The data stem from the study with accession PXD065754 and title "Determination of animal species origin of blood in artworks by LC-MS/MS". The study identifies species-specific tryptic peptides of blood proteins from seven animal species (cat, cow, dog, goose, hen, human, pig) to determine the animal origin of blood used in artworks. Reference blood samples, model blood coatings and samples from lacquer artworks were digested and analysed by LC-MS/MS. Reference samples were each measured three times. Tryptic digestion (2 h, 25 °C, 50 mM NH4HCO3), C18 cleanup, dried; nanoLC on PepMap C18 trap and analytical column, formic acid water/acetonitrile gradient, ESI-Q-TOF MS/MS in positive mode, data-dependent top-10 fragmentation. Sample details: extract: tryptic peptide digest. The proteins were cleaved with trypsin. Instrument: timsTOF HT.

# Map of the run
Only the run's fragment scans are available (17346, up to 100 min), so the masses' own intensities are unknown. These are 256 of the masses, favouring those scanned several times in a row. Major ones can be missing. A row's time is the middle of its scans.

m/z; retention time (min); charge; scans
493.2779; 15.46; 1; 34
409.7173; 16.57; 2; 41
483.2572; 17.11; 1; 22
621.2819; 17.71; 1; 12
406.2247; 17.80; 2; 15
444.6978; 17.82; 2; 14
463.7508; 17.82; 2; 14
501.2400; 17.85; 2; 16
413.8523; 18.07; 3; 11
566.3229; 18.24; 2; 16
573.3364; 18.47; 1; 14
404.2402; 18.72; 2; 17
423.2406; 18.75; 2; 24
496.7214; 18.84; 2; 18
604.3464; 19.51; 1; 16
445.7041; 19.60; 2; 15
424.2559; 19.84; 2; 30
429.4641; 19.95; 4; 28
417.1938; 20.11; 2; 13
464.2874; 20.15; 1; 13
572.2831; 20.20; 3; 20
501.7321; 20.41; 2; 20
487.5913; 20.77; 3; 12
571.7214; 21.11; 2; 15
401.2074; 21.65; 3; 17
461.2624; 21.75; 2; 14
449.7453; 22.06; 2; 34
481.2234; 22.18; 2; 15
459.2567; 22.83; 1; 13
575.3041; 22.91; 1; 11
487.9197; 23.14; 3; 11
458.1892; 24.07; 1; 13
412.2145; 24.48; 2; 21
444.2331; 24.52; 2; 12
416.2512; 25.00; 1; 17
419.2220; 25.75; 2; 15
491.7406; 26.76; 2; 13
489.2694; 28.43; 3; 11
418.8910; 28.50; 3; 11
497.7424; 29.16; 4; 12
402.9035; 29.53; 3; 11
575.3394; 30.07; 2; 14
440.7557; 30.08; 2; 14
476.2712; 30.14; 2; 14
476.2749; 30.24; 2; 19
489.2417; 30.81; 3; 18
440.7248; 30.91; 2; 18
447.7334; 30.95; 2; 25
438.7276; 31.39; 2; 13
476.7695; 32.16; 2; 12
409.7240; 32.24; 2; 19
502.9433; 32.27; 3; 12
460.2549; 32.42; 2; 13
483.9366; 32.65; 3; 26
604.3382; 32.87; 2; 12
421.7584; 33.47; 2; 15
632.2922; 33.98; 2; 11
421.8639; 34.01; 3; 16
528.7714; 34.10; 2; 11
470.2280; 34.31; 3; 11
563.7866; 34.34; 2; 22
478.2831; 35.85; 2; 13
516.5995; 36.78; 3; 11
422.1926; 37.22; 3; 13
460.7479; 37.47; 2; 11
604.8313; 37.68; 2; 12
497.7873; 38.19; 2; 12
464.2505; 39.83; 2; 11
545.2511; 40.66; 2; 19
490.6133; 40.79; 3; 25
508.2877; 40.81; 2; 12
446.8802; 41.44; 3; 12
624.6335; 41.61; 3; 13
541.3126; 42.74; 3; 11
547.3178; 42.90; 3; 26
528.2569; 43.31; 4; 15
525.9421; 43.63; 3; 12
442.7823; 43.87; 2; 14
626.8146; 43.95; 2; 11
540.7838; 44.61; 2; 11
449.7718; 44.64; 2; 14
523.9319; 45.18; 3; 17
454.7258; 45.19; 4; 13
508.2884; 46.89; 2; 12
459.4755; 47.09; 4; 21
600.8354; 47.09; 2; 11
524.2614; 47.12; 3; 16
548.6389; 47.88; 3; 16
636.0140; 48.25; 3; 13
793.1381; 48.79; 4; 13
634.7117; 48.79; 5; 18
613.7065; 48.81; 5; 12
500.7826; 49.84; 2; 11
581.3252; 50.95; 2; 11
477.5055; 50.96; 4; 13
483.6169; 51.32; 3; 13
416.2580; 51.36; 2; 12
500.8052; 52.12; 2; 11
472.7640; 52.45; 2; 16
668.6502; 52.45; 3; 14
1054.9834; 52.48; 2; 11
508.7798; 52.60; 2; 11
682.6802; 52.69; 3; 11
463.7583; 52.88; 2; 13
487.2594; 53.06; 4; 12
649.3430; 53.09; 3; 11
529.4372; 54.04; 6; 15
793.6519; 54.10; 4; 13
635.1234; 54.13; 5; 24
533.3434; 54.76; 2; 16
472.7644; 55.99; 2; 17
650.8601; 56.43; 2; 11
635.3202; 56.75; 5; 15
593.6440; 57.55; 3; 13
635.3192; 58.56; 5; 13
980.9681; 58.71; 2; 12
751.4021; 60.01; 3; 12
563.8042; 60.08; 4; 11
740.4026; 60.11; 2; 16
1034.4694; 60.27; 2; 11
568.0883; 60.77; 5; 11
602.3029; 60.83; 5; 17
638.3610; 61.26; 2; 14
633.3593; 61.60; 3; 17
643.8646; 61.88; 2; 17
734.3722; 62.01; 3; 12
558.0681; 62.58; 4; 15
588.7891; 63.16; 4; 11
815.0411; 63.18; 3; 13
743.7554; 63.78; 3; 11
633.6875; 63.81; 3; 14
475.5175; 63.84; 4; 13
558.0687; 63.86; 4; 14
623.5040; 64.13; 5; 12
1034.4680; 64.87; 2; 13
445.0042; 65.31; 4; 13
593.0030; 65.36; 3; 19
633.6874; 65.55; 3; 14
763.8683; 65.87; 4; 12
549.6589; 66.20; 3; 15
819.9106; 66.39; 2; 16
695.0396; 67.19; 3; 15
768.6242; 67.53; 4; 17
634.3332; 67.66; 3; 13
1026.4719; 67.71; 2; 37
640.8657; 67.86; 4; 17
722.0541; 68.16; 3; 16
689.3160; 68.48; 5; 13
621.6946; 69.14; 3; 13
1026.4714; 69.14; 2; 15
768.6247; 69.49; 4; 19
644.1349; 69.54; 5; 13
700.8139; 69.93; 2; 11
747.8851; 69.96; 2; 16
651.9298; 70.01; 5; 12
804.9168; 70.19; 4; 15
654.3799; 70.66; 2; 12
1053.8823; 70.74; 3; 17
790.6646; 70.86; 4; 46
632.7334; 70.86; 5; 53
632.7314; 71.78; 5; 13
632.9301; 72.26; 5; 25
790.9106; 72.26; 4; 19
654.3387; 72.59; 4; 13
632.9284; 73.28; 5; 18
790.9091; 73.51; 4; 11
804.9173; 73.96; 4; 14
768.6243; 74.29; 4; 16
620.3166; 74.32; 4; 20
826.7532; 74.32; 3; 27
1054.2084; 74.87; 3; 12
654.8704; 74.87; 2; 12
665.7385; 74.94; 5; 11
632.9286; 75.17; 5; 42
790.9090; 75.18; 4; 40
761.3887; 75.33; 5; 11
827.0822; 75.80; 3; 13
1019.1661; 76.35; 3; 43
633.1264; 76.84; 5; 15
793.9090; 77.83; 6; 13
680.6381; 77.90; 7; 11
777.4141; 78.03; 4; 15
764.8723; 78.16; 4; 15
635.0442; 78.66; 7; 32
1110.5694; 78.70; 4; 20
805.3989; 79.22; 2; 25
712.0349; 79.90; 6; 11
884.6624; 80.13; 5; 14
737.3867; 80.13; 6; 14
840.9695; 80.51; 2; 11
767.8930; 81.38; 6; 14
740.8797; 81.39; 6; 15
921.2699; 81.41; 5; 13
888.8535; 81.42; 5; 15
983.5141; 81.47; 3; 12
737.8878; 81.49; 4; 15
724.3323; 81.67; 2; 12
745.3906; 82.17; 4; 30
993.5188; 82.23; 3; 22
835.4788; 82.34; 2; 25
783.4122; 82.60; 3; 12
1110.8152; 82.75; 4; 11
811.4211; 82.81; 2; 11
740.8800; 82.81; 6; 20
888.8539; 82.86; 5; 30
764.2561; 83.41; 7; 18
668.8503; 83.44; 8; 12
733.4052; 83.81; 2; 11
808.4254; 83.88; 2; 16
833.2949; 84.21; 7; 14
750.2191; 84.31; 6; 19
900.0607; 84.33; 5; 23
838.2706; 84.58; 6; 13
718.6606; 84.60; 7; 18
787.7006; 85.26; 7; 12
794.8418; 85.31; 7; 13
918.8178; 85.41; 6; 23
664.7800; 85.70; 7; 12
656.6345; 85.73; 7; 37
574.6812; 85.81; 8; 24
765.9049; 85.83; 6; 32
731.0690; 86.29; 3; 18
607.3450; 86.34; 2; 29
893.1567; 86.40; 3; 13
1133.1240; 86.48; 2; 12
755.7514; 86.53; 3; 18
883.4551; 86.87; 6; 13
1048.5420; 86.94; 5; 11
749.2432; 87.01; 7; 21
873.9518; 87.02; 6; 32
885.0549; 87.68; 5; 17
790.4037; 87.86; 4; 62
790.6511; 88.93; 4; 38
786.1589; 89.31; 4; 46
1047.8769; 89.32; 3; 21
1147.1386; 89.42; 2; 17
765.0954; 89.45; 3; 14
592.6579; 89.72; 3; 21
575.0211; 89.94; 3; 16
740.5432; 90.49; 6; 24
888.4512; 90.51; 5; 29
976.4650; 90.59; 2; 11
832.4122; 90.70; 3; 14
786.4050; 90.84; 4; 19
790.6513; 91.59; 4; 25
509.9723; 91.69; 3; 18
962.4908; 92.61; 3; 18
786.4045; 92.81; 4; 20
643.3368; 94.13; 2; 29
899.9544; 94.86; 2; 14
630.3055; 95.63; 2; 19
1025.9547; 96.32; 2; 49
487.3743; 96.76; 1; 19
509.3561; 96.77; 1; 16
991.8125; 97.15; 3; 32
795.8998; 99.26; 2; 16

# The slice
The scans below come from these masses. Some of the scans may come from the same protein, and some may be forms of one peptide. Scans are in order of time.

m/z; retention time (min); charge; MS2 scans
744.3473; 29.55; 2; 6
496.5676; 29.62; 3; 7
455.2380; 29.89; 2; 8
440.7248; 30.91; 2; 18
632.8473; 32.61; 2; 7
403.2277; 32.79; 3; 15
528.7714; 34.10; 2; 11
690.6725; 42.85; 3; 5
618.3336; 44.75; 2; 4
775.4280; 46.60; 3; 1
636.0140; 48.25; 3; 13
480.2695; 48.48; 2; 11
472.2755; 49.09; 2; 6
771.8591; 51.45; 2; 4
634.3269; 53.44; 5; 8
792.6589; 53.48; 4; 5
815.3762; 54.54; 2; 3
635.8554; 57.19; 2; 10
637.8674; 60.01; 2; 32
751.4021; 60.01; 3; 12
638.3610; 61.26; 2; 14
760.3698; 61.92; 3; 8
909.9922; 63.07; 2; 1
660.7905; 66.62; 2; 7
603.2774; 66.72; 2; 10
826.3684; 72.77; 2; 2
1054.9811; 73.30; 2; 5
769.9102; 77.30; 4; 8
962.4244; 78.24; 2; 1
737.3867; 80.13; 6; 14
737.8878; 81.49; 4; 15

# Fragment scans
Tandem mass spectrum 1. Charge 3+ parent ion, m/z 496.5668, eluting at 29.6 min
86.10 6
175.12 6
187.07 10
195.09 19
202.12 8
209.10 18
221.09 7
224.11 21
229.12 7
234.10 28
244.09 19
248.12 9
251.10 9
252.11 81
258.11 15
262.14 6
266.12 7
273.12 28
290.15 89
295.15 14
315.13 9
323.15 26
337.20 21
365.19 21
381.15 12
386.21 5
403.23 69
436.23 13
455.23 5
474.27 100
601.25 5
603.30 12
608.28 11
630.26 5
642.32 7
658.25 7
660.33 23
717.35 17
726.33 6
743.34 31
Possible sequences:
1) IGGHAGDYGGEALDR	0.99
Peak identities: 175.12 y1, 290.15 y2, 403.23 y3, 202.12 y3^2, 474.27 y4, 603.30 y5, 660.33 y6, 717.35 y7, 365.19 b4, 436.23 b5, 608.28 b7, 273.12 y2-NH3, 386.21 y3-NH3, 229.12 y4-NH3^2, 642.32 y6-H2O, 337.20 a4, 187.07 int GE, 195.09 int GH, 209.10 int HA, 221.09 int YG, 244.09 int AGD, 252.11 int GGH, 258.11 int GEA, 315.13 int GGEA, 323.15 int GGHA, 381.15 int HAGD, 86.10 L/I immonium

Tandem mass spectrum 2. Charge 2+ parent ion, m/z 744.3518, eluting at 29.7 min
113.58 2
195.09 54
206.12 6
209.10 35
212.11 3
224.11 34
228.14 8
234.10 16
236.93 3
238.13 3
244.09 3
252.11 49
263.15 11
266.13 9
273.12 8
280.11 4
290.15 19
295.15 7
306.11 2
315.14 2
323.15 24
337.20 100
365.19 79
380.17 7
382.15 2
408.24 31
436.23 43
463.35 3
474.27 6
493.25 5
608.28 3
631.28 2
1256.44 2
The same neutral mass as scan 1, at another charge and at about the same time. The peaks in common include scan 1's b4, b5, b7, y2 and y4.
Possible sequences:
1) IGGHAGDYGGEALDR	0.99
Peak identities: 290.15 y2, 474.27 y4, 228.14 b3, 365.19 b4, 436.23 b5, 493.25 b6, 608.28 b7, 273.12 y2-NH3, 337.20 a4, 408.24 a5, 252.11 int GGH, 266.13 int GHA, 323.15 int GGHA

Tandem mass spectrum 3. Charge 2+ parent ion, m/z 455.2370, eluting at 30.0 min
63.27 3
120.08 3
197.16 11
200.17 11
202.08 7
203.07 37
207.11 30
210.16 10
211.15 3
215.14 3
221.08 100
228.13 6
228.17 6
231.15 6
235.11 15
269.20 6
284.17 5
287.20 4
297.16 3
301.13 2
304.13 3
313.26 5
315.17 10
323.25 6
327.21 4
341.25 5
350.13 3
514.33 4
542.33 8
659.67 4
Possible sequences:
1) KVLNSFSD	0.90
Peak identities: 221.08 y2, 228.17 b2, 341.25 b3, 542.33 b5, 203.07 y2-H2O, 350.13 y3-H2O, 210.16 b2-H2O, 211.15 b2-NH3, 323.25 b3-H2O, 200.17 a2, 313.26 a3, 514.33 a5, 202.08 int NS, 207.11 int SF-CO, 228.13 int LN, 235.11 int SF, 120.08 F immonium

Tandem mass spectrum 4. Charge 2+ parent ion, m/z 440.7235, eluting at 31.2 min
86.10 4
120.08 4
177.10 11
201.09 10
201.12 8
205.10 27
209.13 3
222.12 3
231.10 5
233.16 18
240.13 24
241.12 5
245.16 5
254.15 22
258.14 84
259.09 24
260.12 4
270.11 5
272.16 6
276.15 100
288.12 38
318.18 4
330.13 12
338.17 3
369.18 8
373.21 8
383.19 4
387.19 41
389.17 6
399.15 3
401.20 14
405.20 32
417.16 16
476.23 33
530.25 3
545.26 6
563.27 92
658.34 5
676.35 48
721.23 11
Possible sequences:
1) GFLSAEEK	0.99
Peak identities: 276.15 y2, 405.20 y3, 476.23 y4, 563.27 y5, 676.35 y6, 205.10 b2, 318.18 b3, 258.14 y2-H2O, 387.19 y3-H2O, 545.26 y5-H2O, 658.34 y6-H2O, 177.10 a2, 201.09 int AE, 201.12 int LS, 231.10 int EE-CO, 254.15 int LSA-H2O, 259.09 int EE, 270.11 int SAE-H2O, 272.16 int LSA, 288.12 int SAE, 330.13 int AEE, 401.20 int LSAE, 417.16 int SAEE, 86.10 L/I immonium, 120.08 F immonium

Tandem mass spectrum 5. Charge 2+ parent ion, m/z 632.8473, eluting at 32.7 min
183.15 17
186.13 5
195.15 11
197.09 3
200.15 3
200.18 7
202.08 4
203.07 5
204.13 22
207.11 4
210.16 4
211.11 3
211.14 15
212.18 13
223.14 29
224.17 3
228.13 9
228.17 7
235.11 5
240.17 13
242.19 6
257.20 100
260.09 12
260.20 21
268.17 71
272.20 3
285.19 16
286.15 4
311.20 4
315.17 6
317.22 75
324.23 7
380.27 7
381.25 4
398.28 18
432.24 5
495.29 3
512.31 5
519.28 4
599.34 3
Possible sequences:
1) (+57.02)-KVLNSFSDGLK	0.55
2) K(+57.02)VLNSFSDGLK	0.25
Localization is not certain.
Peak identities (first sequence): 260.20 y2, 317.22 y3, 432.24 y4, 519.28 y5, 186.13 b1, 285.19 b2, 398.28 b3, 512.31 b4, 599.34 b5, 242.19 y2-H2O, 268.17 b2-NH3, 380.27 b3-H2O, 381.25 b3-NH3, 495.29 b4-NH3, 257.20 a2, 203.07 int SD, 228.13 int LN, 260.09 int SDG, 315.17 int LNS

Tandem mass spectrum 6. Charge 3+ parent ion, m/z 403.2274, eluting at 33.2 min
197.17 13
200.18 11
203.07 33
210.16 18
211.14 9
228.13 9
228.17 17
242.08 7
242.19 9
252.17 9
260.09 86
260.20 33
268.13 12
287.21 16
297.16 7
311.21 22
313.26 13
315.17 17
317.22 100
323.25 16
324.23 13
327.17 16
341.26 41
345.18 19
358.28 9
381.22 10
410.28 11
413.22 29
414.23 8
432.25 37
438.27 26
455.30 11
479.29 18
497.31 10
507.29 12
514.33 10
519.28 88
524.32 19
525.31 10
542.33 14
Compared with scan 3, the neutral mass is about 298.20 Da heavier. The peaks in common include scan 3's b2, b3 and b5. Moved by the same mass: that scan's y2 to 519.28 (y5 here).
Possible sequences:
1) KVLNSFSDGLK	0.99
Peak identities: 260.20 y2, 317.22 y3, 432.25 y4, 519.28 y5, 228.17 b2, 341.26 b3, 455.30 b4, 542.33 b5, 242.19 y2-H2O, 414.23 y4-H2O, 210.16 b2-H2O, 211.14 b2-NH3, 323.25 b3-H2O, 324.23 b3-NH3, 438.27 b4-NH3, 524.32 b5-H2O, 525.31 b5-NH3, 200.18 a2, 313.26 a3, 514.33 a5, 203.07 int SD, 228.13 int LN, 242.08 int SDG-H2O, 260.09 int SDG, 297.16 int LNS-H2O, 315.17 int LNS

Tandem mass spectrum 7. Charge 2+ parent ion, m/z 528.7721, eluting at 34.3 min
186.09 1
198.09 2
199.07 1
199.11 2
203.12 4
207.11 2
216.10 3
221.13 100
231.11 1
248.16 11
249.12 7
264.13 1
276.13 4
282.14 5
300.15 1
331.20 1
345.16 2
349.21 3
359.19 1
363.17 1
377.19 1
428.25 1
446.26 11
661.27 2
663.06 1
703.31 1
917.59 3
Possible sequences:
1) TFQSFPTTK	0.99
Peak identities: 248.16 y2, 349.21 y3, 446.26 y4, 249.12 b2, 377.19 b3, 331.20 y3-H2O, 428.25 y4-H2O, 231.11 b2-H2O, 221.13 a2, 198.09 int QS-H2O, 199.11 int PT, 216.10 int QS, 276.13 int FQ, 282.14 int PTT-H2O, 300.15 int PTT, 345.16 int FQS-H2O, 363.17 int FQS

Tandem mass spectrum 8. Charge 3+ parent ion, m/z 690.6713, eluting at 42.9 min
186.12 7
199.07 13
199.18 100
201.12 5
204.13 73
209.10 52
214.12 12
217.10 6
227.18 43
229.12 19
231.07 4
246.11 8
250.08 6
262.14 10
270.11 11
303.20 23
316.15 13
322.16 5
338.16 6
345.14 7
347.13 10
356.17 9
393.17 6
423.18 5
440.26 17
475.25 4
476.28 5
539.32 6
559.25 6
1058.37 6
Possible sequences:
1) HAFMGVASVESASGEAVHVGK	0.90
Peak identities: 204.13 y2, 303.20 y3, 440.26 y4, 209.10 b2, 356.17 b3, 322.16 b6^2, 338.16 b3-H2O, 316.15 int SVE, 345.14 int ASGE

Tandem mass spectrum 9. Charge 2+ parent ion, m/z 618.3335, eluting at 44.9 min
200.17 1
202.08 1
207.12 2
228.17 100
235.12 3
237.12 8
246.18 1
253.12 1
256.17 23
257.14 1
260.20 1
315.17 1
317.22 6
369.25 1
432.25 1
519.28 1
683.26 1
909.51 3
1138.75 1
Possible sequences:
1) K(+27.99)VLNSFSDGLK	0.50
2) (+27.99)-KVLNSFSDGLK	0.40
Localization is not certain.
Peak identities (first sequence): 260.20 y2, 317.22 y3, 432.25 y4, 519.28 y5, 256.17 b2, 369.25 b3, 228.17 a2, 202.08 int NS, 315.17 int LNS

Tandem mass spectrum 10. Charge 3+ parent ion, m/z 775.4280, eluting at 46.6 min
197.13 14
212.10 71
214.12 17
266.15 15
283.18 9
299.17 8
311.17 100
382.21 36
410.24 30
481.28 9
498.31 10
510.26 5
Possible sequences:
1) VPNVAQPSVPVAAGPVVRPC(+57.02)PGR	0.40
Peak identities: 197.13 b2, 311.17 b3, 410.24 b4, 481.28 b5, 283.18 a3, 212.10 int PN, 214.12 int NV, 510.26 int PNVAQ

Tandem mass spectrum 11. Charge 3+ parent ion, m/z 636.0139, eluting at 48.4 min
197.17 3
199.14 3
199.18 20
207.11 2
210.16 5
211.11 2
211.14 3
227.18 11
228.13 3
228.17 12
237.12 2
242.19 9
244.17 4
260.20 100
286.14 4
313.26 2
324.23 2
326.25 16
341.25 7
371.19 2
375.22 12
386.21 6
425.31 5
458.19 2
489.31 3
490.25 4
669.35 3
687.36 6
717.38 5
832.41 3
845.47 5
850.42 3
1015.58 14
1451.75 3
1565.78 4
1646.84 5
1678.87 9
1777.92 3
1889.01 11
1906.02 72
Against scan 6, this peptide measures about 698.36 Da heavier. The peaks in common include scan 6's b2, b3 and y2. Shifted by that mass: that scan's y3 to 1015.58 (y9 here).
Possible sequences:
1) KVLNSFSDGLKNIDDLK	0.99
Peak identities: 260.20 y2, 375.22 y3, 490.25 y4, 717.38 y6, 845.47 y7, 1015.58 y9, 1451.75 y13, 1565.78 y14, 1678.87 y15, 1777.92 y16, 228.17 b2, 341.25 b3, 1646.84 b15, 242.19 y2-H2O, 210.16 b2-H2O, 211.14 b2-NH3, 313.26 a3, 1906.02 precursor, 228.13 int LN, 286.14 int DGL, 458.19 int NIDD

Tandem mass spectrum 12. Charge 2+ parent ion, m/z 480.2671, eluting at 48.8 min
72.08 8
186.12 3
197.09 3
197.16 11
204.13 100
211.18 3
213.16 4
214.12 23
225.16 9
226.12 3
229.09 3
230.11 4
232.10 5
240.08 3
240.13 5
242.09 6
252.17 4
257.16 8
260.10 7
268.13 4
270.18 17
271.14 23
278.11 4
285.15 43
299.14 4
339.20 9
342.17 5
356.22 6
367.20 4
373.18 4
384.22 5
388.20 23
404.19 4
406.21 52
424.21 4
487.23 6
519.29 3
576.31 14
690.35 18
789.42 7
Possible sequences:
1) GLVNGLW(+15.99)GK	0.90
Peak identities: 204.13 y2, 406.21 y3, 519.29 y4, 576.31 y5, 690.35 y6, 789.42 y7, 270.18 b3, 384.22 b4, 186.12 y2-H2O, 388.20 y3-H2O, 252.17 b3-H2O, 424.21 b5-NH3, 213.16 int LV, 214.12 int VN, 232.10 int W(+15.99)G-CO, 260.10 int W(+15.99)G, 271.14 int VNG, 285.15 int NGL, 373.18 int GLW(+15.99), 487.23 int NGLW(+15.99), 72.08 V immonium

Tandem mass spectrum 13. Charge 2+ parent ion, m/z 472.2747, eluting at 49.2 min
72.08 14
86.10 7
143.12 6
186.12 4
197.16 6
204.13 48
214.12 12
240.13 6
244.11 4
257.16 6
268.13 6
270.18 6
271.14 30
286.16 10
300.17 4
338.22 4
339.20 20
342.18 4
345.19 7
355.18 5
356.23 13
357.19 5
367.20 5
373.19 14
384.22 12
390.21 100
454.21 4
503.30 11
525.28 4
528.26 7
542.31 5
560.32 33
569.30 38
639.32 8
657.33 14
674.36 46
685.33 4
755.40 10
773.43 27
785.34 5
Against scan 12, the neutral mass is about 15.98 Da lighter. Recurring here: that scan's b3, b4 and y2. Shifted by that mass: scan 12's y3 to 390.21, y4 to 503.30, y5 to 560.32, y6 to 674.36, y7 to 773.43.
Possible sequences:
1) GLVNGLWGK	0.99
Peak identities: 204.13 y2, 390.21 y3, 503.30 y4, 560.32 y5, 674.36 y6, 773.43 y7, 270.18 b3, 384.22 b4, 186.12 y2-H2O, 373.19 y3-NH3, 657.33 y6-NH3, 367.20 b4-NH3, 143.12 a2, 356.23 a4, 214.12 int VN, 244.11 int WG, 271.14 int VNG, 300.17 int LW, 357.19 int GLW, 72.08 V immonium, 86.10 L/I immonium

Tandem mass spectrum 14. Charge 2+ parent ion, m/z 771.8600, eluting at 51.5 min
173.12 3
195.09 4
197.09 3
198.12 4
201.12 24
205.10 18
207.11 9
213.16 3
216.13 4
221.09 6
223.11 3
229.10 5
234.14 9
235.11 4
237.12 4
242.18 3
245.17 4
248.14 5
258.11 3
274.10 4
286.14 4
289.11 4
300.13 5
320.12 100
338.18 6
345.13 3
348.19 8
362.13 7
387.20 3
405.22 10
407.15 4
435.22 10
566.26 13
Possible sequences:
1) FGDLSSADAIMSNSK	0.90
Peak identities: 234.14 y2, 348.19 y3, 435.22 y4, 566.26 y5, 205.10 b2, 320.12 b3, 216.13 y2-H2O, 201.12 int LS, 258.11 int ADA, 274.10 int SAD, 286.14 int GDL, 289.11 int SNS

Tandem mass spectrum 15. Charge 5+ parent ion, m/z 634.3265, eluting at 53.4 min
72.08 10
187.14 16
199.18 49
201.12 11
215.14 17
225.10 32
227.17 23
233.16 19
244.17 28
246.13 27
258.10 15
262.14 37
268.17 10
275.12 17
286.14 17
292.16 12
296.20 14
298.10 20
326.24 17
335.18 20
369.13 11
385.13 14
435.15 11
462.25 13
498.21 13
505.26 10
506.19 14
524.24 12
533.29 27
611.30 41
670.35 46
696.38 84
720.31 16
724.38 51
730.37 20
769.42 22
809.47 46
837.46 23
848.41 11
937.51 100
Possible sequences:
1) LLSHC(+57.02)LLVTLAC(+57.02)HHPTEFTPAVHASLDK	0.90
Peak identities: 262.14 y2, 462.25 y4, 533.29 y5, 670.35 y6, 769.42 y7, 937.51 y9, 227.17 b2, 611.30 b5, 724.38 b6, 837.46 b7, 296.20 b3-H2O, 199.18 a2, 696.38 a6, 809.47 a7, 187.14 int TL-CO, 215.14 int TL, 225.10 int SH, 268.17 int PAV, 275.12 int HH, 298.10 int HC(+57.02), 326.24 int LLV, 369.13 int AC(+57.02)H, 385.13 int SHC(+57.02), 435.15 int C(+57.02)HH, 498.21 int LSHC(+57.02), 506.19 int AC(+57.02)HH, 72.08 V immonium

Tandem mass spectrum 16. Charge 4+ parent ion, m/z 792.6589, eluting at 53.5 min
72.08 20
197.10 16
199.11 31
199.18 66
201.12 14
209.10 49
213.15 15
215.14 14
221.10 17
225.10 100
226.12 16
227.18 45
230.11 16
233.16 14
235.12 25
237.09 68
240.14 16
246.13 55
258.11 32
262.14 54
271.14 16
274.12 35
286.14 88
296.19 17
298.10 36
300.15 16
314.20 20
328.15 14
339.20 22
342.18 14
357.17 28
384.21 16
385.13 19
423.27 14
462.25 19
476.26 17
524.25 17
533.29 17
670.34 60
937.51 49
Same neutral mass as scan 15, in a different charge state and at about the same time. The peaks in common include that scan's b2, y2, y4, y5, y6 and y9.
Possible sequences:
1) LLSHC(+57.02)LLVTLAC(+57.02)HHPTEFTPAVHASLDK	0.90
Peak identities: 262.14 y2, 462.25 y4, 533.29 y5, 670.34 y6, 937.51 y9, 227.18 b2, 314.20 b3, 296.19 b3-H2O, 199.18 a2, 328.15 int PTE, 385.13 int SHC(+57.02), 72.08 V immonium

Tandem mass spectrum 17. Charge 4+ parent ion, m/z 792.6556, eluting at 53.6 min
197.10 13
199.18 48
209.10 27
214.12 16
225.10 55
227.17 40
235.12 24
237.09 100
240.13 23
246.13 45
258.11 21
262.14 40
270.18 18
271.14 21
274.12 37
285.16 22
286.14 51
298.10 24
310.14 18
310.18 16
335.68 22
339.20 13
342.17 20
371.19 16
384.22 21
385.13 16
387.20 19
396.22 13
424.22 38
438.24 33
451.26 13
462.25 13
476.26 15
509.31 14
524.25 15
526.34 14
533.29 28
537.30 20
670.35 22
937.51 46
Same neutral mass as scan 15, in a different charge state and at about the same time. Recurring here: scan 15's b2, y2, y4, y5, y6 and y9.
Possible sequences:
1) LLSHC(+57.02)LLVTLAC(+57.02)HHPTEFTPAVHASLDK	0.90
Peak identities: 262.14 y2, 462.25 y4, 533.29 y5, 670.35 y6, 335.68 y6^2, 937.51 y9, 227.17 b2, 451.26 b4, 199.18 a2, 385.13 int SHC(+57.02), 387.20 int C(+57.02)LL, 476.26 int PAVHA

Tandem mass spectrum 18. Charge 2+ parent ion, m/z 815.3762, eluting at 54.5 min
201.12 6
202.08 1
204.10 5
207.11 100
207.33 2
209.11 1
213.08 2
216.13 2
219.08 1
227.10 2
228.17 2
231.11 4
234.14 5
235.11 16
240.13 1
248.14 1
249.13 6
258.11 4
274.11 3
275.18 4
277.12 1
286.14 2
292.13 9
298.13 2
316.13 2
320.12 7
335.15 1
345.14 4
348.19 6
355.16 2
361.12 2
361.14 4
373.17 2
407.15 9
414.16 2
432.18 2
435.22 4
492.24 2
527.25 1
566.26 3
Relative to scan 14, the neutral mass is about 87.03 Da heavier. Recurring here: that scan's y2, y3, y4 and y5. Moved by the same mass: scan 14's b2 to 292.13 (b3 here), b3 to 407.15 (b4 here).
Possible sequences:
1) SFGDLSSADAIMSNSK	0.80
Peak identities: 234.14 y2, 348.19 y3, 435.22 y4, 566.26 y5, 235.11 b2, 292.13 b3, 407.15 b4, 216.13 y2-H2O, 207.11 a2, 201.12 int LS, 202.08 int SN, 219.08 int MS, 258.11 int ADA, 320.12 int FGD, 345.14 int SADA, 373.17 int GDLS

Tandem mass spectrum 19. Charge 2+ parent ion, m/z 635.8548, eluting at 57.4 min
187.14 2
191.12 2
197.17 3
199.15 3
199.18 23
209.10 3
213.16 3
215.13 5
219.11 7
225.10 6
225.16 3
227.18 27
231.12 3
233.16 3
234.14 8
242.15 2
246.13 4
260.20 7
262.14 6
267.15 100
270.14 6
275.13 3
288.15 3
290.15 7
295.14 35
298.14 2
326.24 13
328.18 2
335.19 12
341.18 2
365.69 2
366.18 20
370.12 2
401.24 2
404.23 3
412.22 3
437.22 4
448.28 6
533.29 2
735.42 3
Possible sequences:
1) FFAAVSTVLTSK	0.99
Peak identities: 234.14 y2, 335.19 y3, 448.28 y4, 735.42 y7, 295.14 b2, 366.18 b3, 437.22 b4, 267.15 a2, 191.12 int FA-CO, 213.16 int VL, 219.11 int FA, 242.15 int AAV, 290.15 int FAA, 401.24 int STVL

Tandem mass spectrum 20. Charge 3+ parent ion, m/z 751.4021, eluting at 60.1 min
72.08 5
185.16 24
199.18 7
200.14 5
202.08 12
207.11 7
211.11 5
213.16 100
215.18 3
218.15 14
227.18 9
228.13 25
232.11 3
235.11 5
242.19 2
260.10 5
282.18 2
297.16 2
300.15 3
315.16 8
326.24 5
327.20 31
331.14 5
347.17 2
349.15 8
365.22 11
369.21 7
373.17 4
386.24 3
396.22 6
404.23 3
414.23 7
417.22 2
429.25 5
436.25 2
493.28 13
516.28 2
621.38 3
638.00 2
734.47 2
Possible sequences:
1) VLNSFSDGLKNIDDLKGAFAK	0.90
Peak identities: 218.15 y2, 365.22 y3, 493.28 y5, 621.38 y6, 213.16 b2, 327.20 b3, 414.23 b4, 200.14 y2-H2O, 396.22 b4-H2O, 185.16 a2, 386.24 a4, 202.08 int NS, 207.11 int SF-CO, 228.13 int LN, 235.11 int SF, 242.19 int LK, 297.16 int LNS-H2O, 315.16 int LNS, 331.14 int NSF-H2O, 349.15 int NSF, 373.17 int SDGL, 404.23 int KGAF, 72.08 V immonium

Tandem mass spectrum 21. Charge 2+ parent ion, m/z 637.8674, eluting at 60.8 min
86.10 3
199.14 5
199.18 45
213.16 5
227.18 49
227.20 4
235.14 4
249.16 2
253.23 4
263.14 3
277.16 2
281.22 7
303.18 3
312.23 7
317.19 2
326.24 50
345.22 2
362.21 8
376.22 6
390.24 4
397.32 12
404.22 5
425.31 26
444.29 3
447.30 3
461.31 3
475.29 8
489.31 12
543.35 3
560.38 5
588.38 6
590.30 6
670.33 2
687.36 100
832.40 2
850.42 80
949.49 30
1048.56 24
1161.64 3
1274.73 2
Possible sequences:
1) LLVVYPWTQR	0.99
Peak identities: 303.18 y2, 404.22 y3, 590.30 y4, 687.36 y5, 850.42 y6, 949.49 y7, 1048.56 y8, 1161.64 y9, 227.18 b2, 326.24 b3, 425.31 b4, 588.38 b5, 670.33 y5-NH3, 199.18 a2, 397.32 a4, 560.38 a5, 1274.73 precursor, 199.14 int VV, 213.16 int LV, 235.14 int VY-CO, 263.14 int VY, 312.23 int LVV, 362.21 int VVY, 475.29 int LVVY, 86.10 L/I immonium

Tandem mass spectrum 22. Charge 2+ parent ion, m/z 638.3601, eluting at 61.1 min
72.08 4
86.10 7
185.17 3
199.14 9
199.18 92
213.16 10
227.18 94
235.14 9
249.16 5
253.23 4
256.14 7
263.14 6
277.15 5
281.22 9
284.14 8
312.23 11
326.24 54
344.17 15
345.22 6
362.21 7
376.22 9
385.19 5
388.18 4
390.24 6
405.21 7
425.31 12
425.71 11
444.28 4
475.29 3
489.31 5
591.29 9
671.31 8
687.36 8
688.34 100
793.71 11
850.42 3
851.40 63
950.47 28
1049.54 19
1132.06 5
Against scan 21, this peptide measures about 0.99 Da heavier. Recurring here: scan 21's b2, b3 and b4. Shifted by that mass: scan 21's y3 to 405.21, y4 to 591.29, y5 to 688.34, y6 to 851.40, y7 to 950.47.
Possible sequences:
1) LLVVYPWTQ(+0.98)R	0.95
Peak identities: 405.21 y3, 591.29 y4, 688.34 y5, 851.40 y6, 950.47 y7, 1049.54 y8, 227.18 b2, 326.24 b3, 425.31 b4, 388.18 y3-NH3, 671.31 y5-NH3, 199.18 a2, 185.17 int LV-CO, 199.14 int VV, 213.16 int LV, 235.14 int VY-CO, 256.14 int PW-CO, 263.14 int VY, 284.14 int PW, 312.23 int LVV, 362.21 int VVY, 385.19 int PWT, 475.29 int LVVY, 72.08 V immonium, 86.10 L/I immonium

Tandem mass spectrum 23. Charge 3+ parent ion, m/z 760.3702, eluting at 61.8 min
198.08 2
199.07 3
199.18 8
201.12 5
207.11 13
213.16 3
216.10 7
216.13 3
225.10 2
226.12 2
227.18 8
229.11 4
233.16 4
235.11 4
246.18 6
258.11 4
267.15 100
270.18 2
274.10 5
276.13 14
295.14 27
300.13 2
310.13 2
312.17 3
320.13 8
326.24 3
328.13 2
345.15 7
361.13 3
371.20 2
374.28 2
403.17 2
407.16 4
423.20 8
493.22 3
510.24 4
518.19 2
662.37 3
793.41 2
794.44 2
Possible sequences:
1) FFQSFGDLSSADAIMSNSKVK	0.90
Peak identities: 246.18 y2, 374.28 y3, 662.37 y6, 295.14 b2, 423.20 b3, 510.24 b4, 267.15 a2, 201.12 int LS, 207.11 int SF-CO, 216.13 int SK, 235.11 int SF, 276.13 int FQ, 320.13 int FGD, 407.16 int SFGD

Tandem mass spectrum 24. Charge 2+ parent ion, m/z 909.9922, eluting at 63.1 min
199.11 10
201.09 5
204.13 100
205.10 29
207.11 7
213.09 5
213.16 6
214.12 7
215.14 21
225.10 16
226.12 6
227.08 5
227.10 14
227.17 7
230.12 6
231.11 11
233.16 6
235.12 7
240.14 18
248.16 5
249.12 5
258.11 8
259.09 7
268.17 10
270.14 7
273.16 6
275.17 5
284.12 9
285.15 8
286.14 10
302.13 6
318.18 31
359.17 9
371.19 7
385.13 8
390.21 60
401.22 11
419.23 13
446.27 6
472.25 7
Possible sequences:
1) GFLTAEEKGLVNGLWGK	0.90
Peak identities: 204.13 y2, 390.21 y3, 205.10 b2, 318.18 b3, 419.23 b4, 401.22 b4-H2O, 472.25 b5-H2O, 201.09 int AE, 214.12 int VN, 215.14 int LT, 259.09 int EE, 284.12 int TAE-H2O, 285.15 int NGL, 302.13 int TAE

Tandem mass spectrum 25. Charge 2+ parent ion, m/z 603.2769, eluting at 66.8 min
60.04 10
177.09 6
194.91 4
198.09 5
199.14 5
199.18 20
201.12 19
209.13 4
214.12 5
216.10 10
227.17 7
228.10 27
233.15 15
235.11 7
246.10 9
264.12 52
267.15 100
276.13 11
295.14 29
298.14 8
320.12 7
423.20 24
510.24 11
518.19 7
Against scan 23, the neutral mass is about 1073.55 Da lighter. The peaks in common include that scan's b2, b3 and b4.
Possible sequences:
1) FFQSFGDLSSA	0.99
Peak identities: 177.09 y2, 264.12 y3, 295.14 b2, 423.20 b3, 510.24 b4, 267.15 a2, 198.09 int QS-H2O, 201.12 int LS, 216.10 int QS, 235.11 int SF, 276.13 int FQ, 320.12 int FGD

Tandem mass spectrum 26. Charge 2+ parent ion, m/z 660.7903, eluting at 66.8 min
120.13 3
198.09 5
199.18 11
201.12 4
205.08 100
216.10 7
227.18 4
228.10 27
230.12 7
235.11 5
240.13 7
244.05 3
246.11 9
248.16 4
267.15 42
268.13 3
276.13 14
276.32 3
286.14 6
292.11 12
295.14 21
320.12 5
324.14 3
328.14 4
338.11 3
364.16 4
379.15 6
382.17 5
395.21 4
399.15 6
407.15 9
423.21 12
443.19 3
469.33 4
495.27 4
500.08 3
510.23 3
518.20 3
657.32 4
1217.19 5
Relative to scan 25, the neutral mass is about 115.03 Da heavier. The peaks in common include that scan's b2, b3 and b4. Shifted by that mass: that scan's y2 to 292.11 (y3 here), y3 to 379.15 (y4 here).
Possible sequences:
1) FFQSFGDLSSAD	0.99
Peak identities: 205.08 y2, 292.11 y3, 379.15 y4, 295.14 b2, 423.21 b3, 510.23 b4, 267.15 a2, 395.21 a3, 201.12 int LS, 235.11 int SF, 276.13 int FQ, 320.12 int FGD

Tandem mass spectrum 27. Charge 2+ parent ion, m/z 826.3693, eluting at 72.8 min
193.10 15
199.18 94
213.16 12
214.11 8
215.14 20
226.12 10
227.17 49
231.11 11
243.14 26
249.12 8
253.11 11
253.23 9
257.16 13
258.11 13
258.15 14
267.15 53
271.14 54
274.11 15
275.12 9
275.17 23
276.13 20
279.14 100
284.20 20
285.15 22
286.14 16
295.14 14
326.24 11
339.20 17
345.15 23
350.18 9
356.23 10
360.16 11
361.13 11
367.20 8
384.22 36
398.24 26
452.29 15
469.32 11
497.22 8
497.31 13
Possible sequences:
1) FFQSFGDLSSADAIM(+15.99)	0.30
Peak identities: 279.14 y2, 350.18 y3, 295.14 b2, 215.14 y2-CH4SO, 267.15 a2, 258.11 int ADA, 286.14 int GDL, 361.13 int SSAD

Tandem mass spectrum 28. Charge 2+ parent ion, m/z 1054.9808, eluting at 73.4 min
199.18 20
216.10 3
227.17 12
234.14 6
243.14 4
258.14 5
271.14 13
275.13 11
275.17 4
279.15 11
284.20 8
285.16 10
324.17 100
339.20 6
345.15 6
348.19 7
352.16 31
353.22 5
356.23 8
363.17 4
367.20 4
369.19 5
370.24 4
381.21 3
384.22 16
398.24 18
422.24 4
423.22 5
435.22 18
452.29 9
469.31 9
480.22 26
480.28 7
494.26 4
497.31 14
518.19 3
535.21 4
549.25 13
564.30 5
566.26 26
Possible sequences:
1) (+57.02)-FFQSFGDLSSADAIMSNSK	0.40
Peak identities: 234.14 y2, 348.19 y3, 435.22 y4, 566.26 y5, 352.16 b2, 480.22 b3, 549.25 b4-H2O, 324.17 a2, 216.10 int QS, 345.15 int FQS-H2O, 363.17 int FQS

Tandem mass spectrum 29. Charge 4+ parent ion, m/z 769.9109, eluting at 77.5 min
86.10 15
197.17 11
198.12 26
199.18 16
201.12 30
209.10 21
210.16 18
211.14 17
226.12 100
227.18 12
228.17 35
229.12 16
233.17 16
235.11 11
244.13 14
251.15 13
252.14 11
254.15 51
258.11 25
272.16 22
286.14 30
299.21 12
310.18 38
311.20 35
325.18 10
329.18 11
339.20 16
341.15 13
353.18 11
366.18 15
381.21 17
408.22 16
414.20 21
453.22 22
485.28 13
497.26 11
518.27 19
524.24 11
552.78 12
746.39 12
Possible sequences:
1) KVADALTTAVAHLDDLPGALSALSDLHAYK	0.90
Peak identities: 310.18 y2, 381.21 y3, 518.27 y4, 746.39 y6, 552.78 y10^2, 228.17 b2, 299.21 b3, 485.28 b5, 210.16 b2-H2O, 211.14 b2-NH3, 226.12 int PGA, 254.15 int TAV-H2O, 258.11 int ADA, 272.16 int TAV, 286.14 int VAD, 329.18 int GALS, 339.20 int LPGA, 366.18 int HLD, 86.10 L/I immonium

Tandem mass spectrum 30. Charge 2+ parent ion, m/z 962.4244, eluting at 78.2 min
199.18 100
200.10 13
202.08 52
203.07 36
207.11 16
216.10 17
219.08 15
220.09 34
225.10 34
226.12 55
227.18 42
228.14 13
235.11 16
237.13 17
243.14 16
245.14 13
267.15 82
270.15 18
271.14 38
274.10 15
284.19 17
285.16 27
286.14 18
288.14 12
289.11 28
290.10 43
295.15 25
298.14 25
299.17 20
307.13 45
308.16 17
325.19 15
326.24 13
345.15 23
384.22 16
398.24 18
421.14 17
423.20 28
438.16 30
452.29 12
Possible sequences:
1) FFQSFGDLSSADAIMSNS	0.80
Peak identities: 220.09 y2, 307.13 y3, 438.16 y4, 295.15 b2, 423.20 b3, 202.08 y2-H2O, 203.07 y2-NH3, 289.11 y3-H2O, 290.10 y3-NH3, 421.14 y4-NH3, 267.15 a2, 274.10 int SAD, 286.14 int GDL

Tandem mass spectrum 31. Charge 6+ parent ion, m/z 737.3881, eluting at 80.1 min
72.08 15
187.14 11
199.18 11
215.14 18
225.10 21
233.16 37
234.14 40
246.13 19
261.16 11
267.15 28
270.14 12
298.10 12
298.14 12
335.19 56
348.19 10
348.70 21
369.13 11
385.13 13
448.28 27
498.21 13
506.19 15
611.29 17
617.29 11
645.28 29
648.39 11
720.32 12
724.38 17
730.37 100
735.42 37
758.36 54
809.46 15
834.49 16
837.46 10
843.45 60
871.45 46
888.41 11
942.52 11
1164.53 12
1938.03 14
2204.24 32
Compared with scan 15, the neutral mass is about 1251.69 Da heavier. The peaks in common include scan 15's b5, b6 and b7.
Possible sequences:
1) LLSHC(+57.02)LLVTLAC(+57.02)HHPTEFTPAVHASLDKFFAAVSTVLTSK	0.60
Peak identities: 234.14 y2, 335.19 y3, 448.28 y4, 648.39 y6, 735.42 y7, 834.49 y8, 611.29 b5, 724.38 b6, 837.46 b7, 199.18 a2, 270.14 int TPA, 369.13 int AC(+57.02)H, 385.13 int SHC(+57.02), 498.21 int LSHC(+57.02), 506.19 int AC(+57.02)HH, 72.08 V immonium

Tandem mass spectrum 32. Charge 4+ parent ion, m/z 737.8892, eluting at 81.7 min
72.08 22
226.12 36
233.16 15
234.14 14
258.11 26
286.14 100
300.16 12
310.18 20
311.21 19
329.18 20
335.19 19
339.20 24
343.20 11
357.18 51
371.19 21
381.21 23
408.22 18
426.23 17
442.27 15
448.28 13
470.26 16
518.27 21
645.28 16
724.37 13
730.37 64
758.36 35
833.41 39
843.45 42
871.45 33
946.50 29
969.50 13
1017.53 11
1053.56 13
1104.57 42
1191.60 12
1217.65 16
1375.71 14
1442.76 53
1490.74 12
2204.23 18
Relative to scan 29, the neutral mass is about 128.09 Da lighter. Recurring here: scan 29's y2, y3 and y4.
Possible sequences:
1) VADALTTAVAHLDDLPGALSALSDLHAYK	0.90
Peak identities: 310.18 y2, 381.21 y3, 518.27 y4, 833.41 y7, 946.50 y8, 1017.53 y9, 1104.57 y10, 1217.65 y11, 1442.76 y14, 286.14 b3, 357.18 b4, 470.26 b5, 329.18 a4, 442.27 a5, 226.12 int PGA, 258.11 int ADA, 300.16 int DAL, 339.20 int LPGA, 343.20 int TAVA, 371.19 int ADAL, 426.23 int PGALS, 72.08 V immonium

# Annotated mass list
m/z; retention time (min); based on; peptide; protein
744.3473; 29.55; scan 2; IGGHAGDYGGEALDR; HBA (or a close relative)
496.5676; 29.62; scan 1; IGGHAGDYGGEALDR; HBA (or a close relative)
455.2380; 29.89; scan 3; KVLNSFSD; HBB (or a close relative)
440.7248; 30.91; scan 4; GFLSAEEK; a variant or close relative of HBB
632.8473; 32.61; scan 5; (+57.02)-KVLNSFSDGLK (site uncertain); HBB (or a close relative)
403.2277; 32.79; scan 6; KVLNSFSDGLK; HBB (or a close relative)
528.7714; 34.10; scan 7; TFQSFPTTK; HBA (or a close relative)
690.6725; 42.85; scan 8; HAFMGVASVESASGEAVHVGK; AHSG
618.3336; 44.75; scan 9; K(+27.99)VLNSFSDGLK (site uncertain); HBB (or a close relative)
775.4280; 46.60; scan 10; VPNVAQPSVPVAAGPVVRPC(+57.02)PGR (only a guess); AHSG, if the peptide is right
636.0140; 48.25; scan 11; KVLNSFSDGLKNIDDLK; HBB (or a close relative)
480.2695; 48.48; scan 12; GLVNGLW(+15.99)GK; HBB (or a close relative)
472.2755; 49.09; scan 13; GLVNGLWGK; HBB (or a close relative)
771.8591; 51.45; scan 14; FGDLSSADAIMSNSK; a variant or close relative of HBB
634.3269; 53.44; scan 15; LLSHC(+57.02)LLVTLAC(+57.02)HHPTEFTPAVHASLDK; HBA (or a close relative)
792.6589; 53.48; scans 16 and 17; LLSHC(+57.02)LLVTLAC(+57.02)HHPTEFTPAVHASLDK; HBA (or a close relative)
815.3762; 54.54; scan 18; SFGDLSSADAIMSNSK (uncertain); a variant or close relative of HBB, if the peptide is right
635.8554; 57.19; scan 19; FFAAVSTVLTSK; HBA (or a close relative)
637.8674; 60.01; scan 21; LLVVYPWTQR; HBB (or a close relative)
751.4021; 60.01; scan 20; VLNSFSDGLKNIDDLKGAFAK; HBB (or a close relative)
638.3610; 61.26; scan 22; LLVVYPWTQ(+0.98)R; HBB (or a close relative)
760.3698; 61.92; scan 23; FFQSFGDLSSADAIMSNSKVK; a variant or close relative of HBB
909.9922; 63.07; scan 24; GFLTAEEKGLVNGLWGK; HBB (or a close relative)
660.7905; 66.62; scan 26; FFQSFGDLSSAD; a variant or close relative of HBB
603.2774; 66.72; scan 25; FFQSFGDLSSA; a variant or close relative of HBB
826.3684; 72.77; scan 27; FFQSFGDLSSADAIM(+15.99) (only a guess); a variant or close relative of HBB, if the peptide is right
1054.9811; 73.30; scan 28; (+57.02)-FFQSFGDLSSADAIMSNSK (only a guess); a variant or close relative of HBB, if the peptide is right
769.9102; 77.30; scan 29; KVADALTTAVAHLDDLPGALSALSDLHAYK; HBA (or a close relative)
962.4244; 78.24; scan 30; FFQSFGDLSSADAIMSNS (uncertain); a variant or close relative of HBB, if the peptide is right
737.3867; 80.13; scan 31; LLSHC(+57.02)LLVTLAC(+57.02)HHPTEFTPAVHASLDKFFAAVSTVLTSK (uncertain); HBA (or a close relative), if the peptide is right
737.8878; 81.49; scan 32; VADALTTAVAHLDDLPGALSALSDLHAYK; HBA (or a close relative)

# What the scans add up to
- Scans 1, 2, 7, 15, 16, 17, 19, 29 and 32: 6 peptides of Hemoglobin subunit alpha (HBA, P60529, Canis lupus). These scans cover residues 17-40, 61-90 and 100-139 of its 141 residues. Scan 31 may belong here too.
- Scans 3, 4, 5, 6, 9, 11, 12, 13, 14, 20, 21, 22, 23, 24, 25 and 26: 12 peptides of Hemoglobin subunit beta-A/B (HBB, P07412) or of its close relatives. Scans 18, 27, 28 and 30 may belong here too.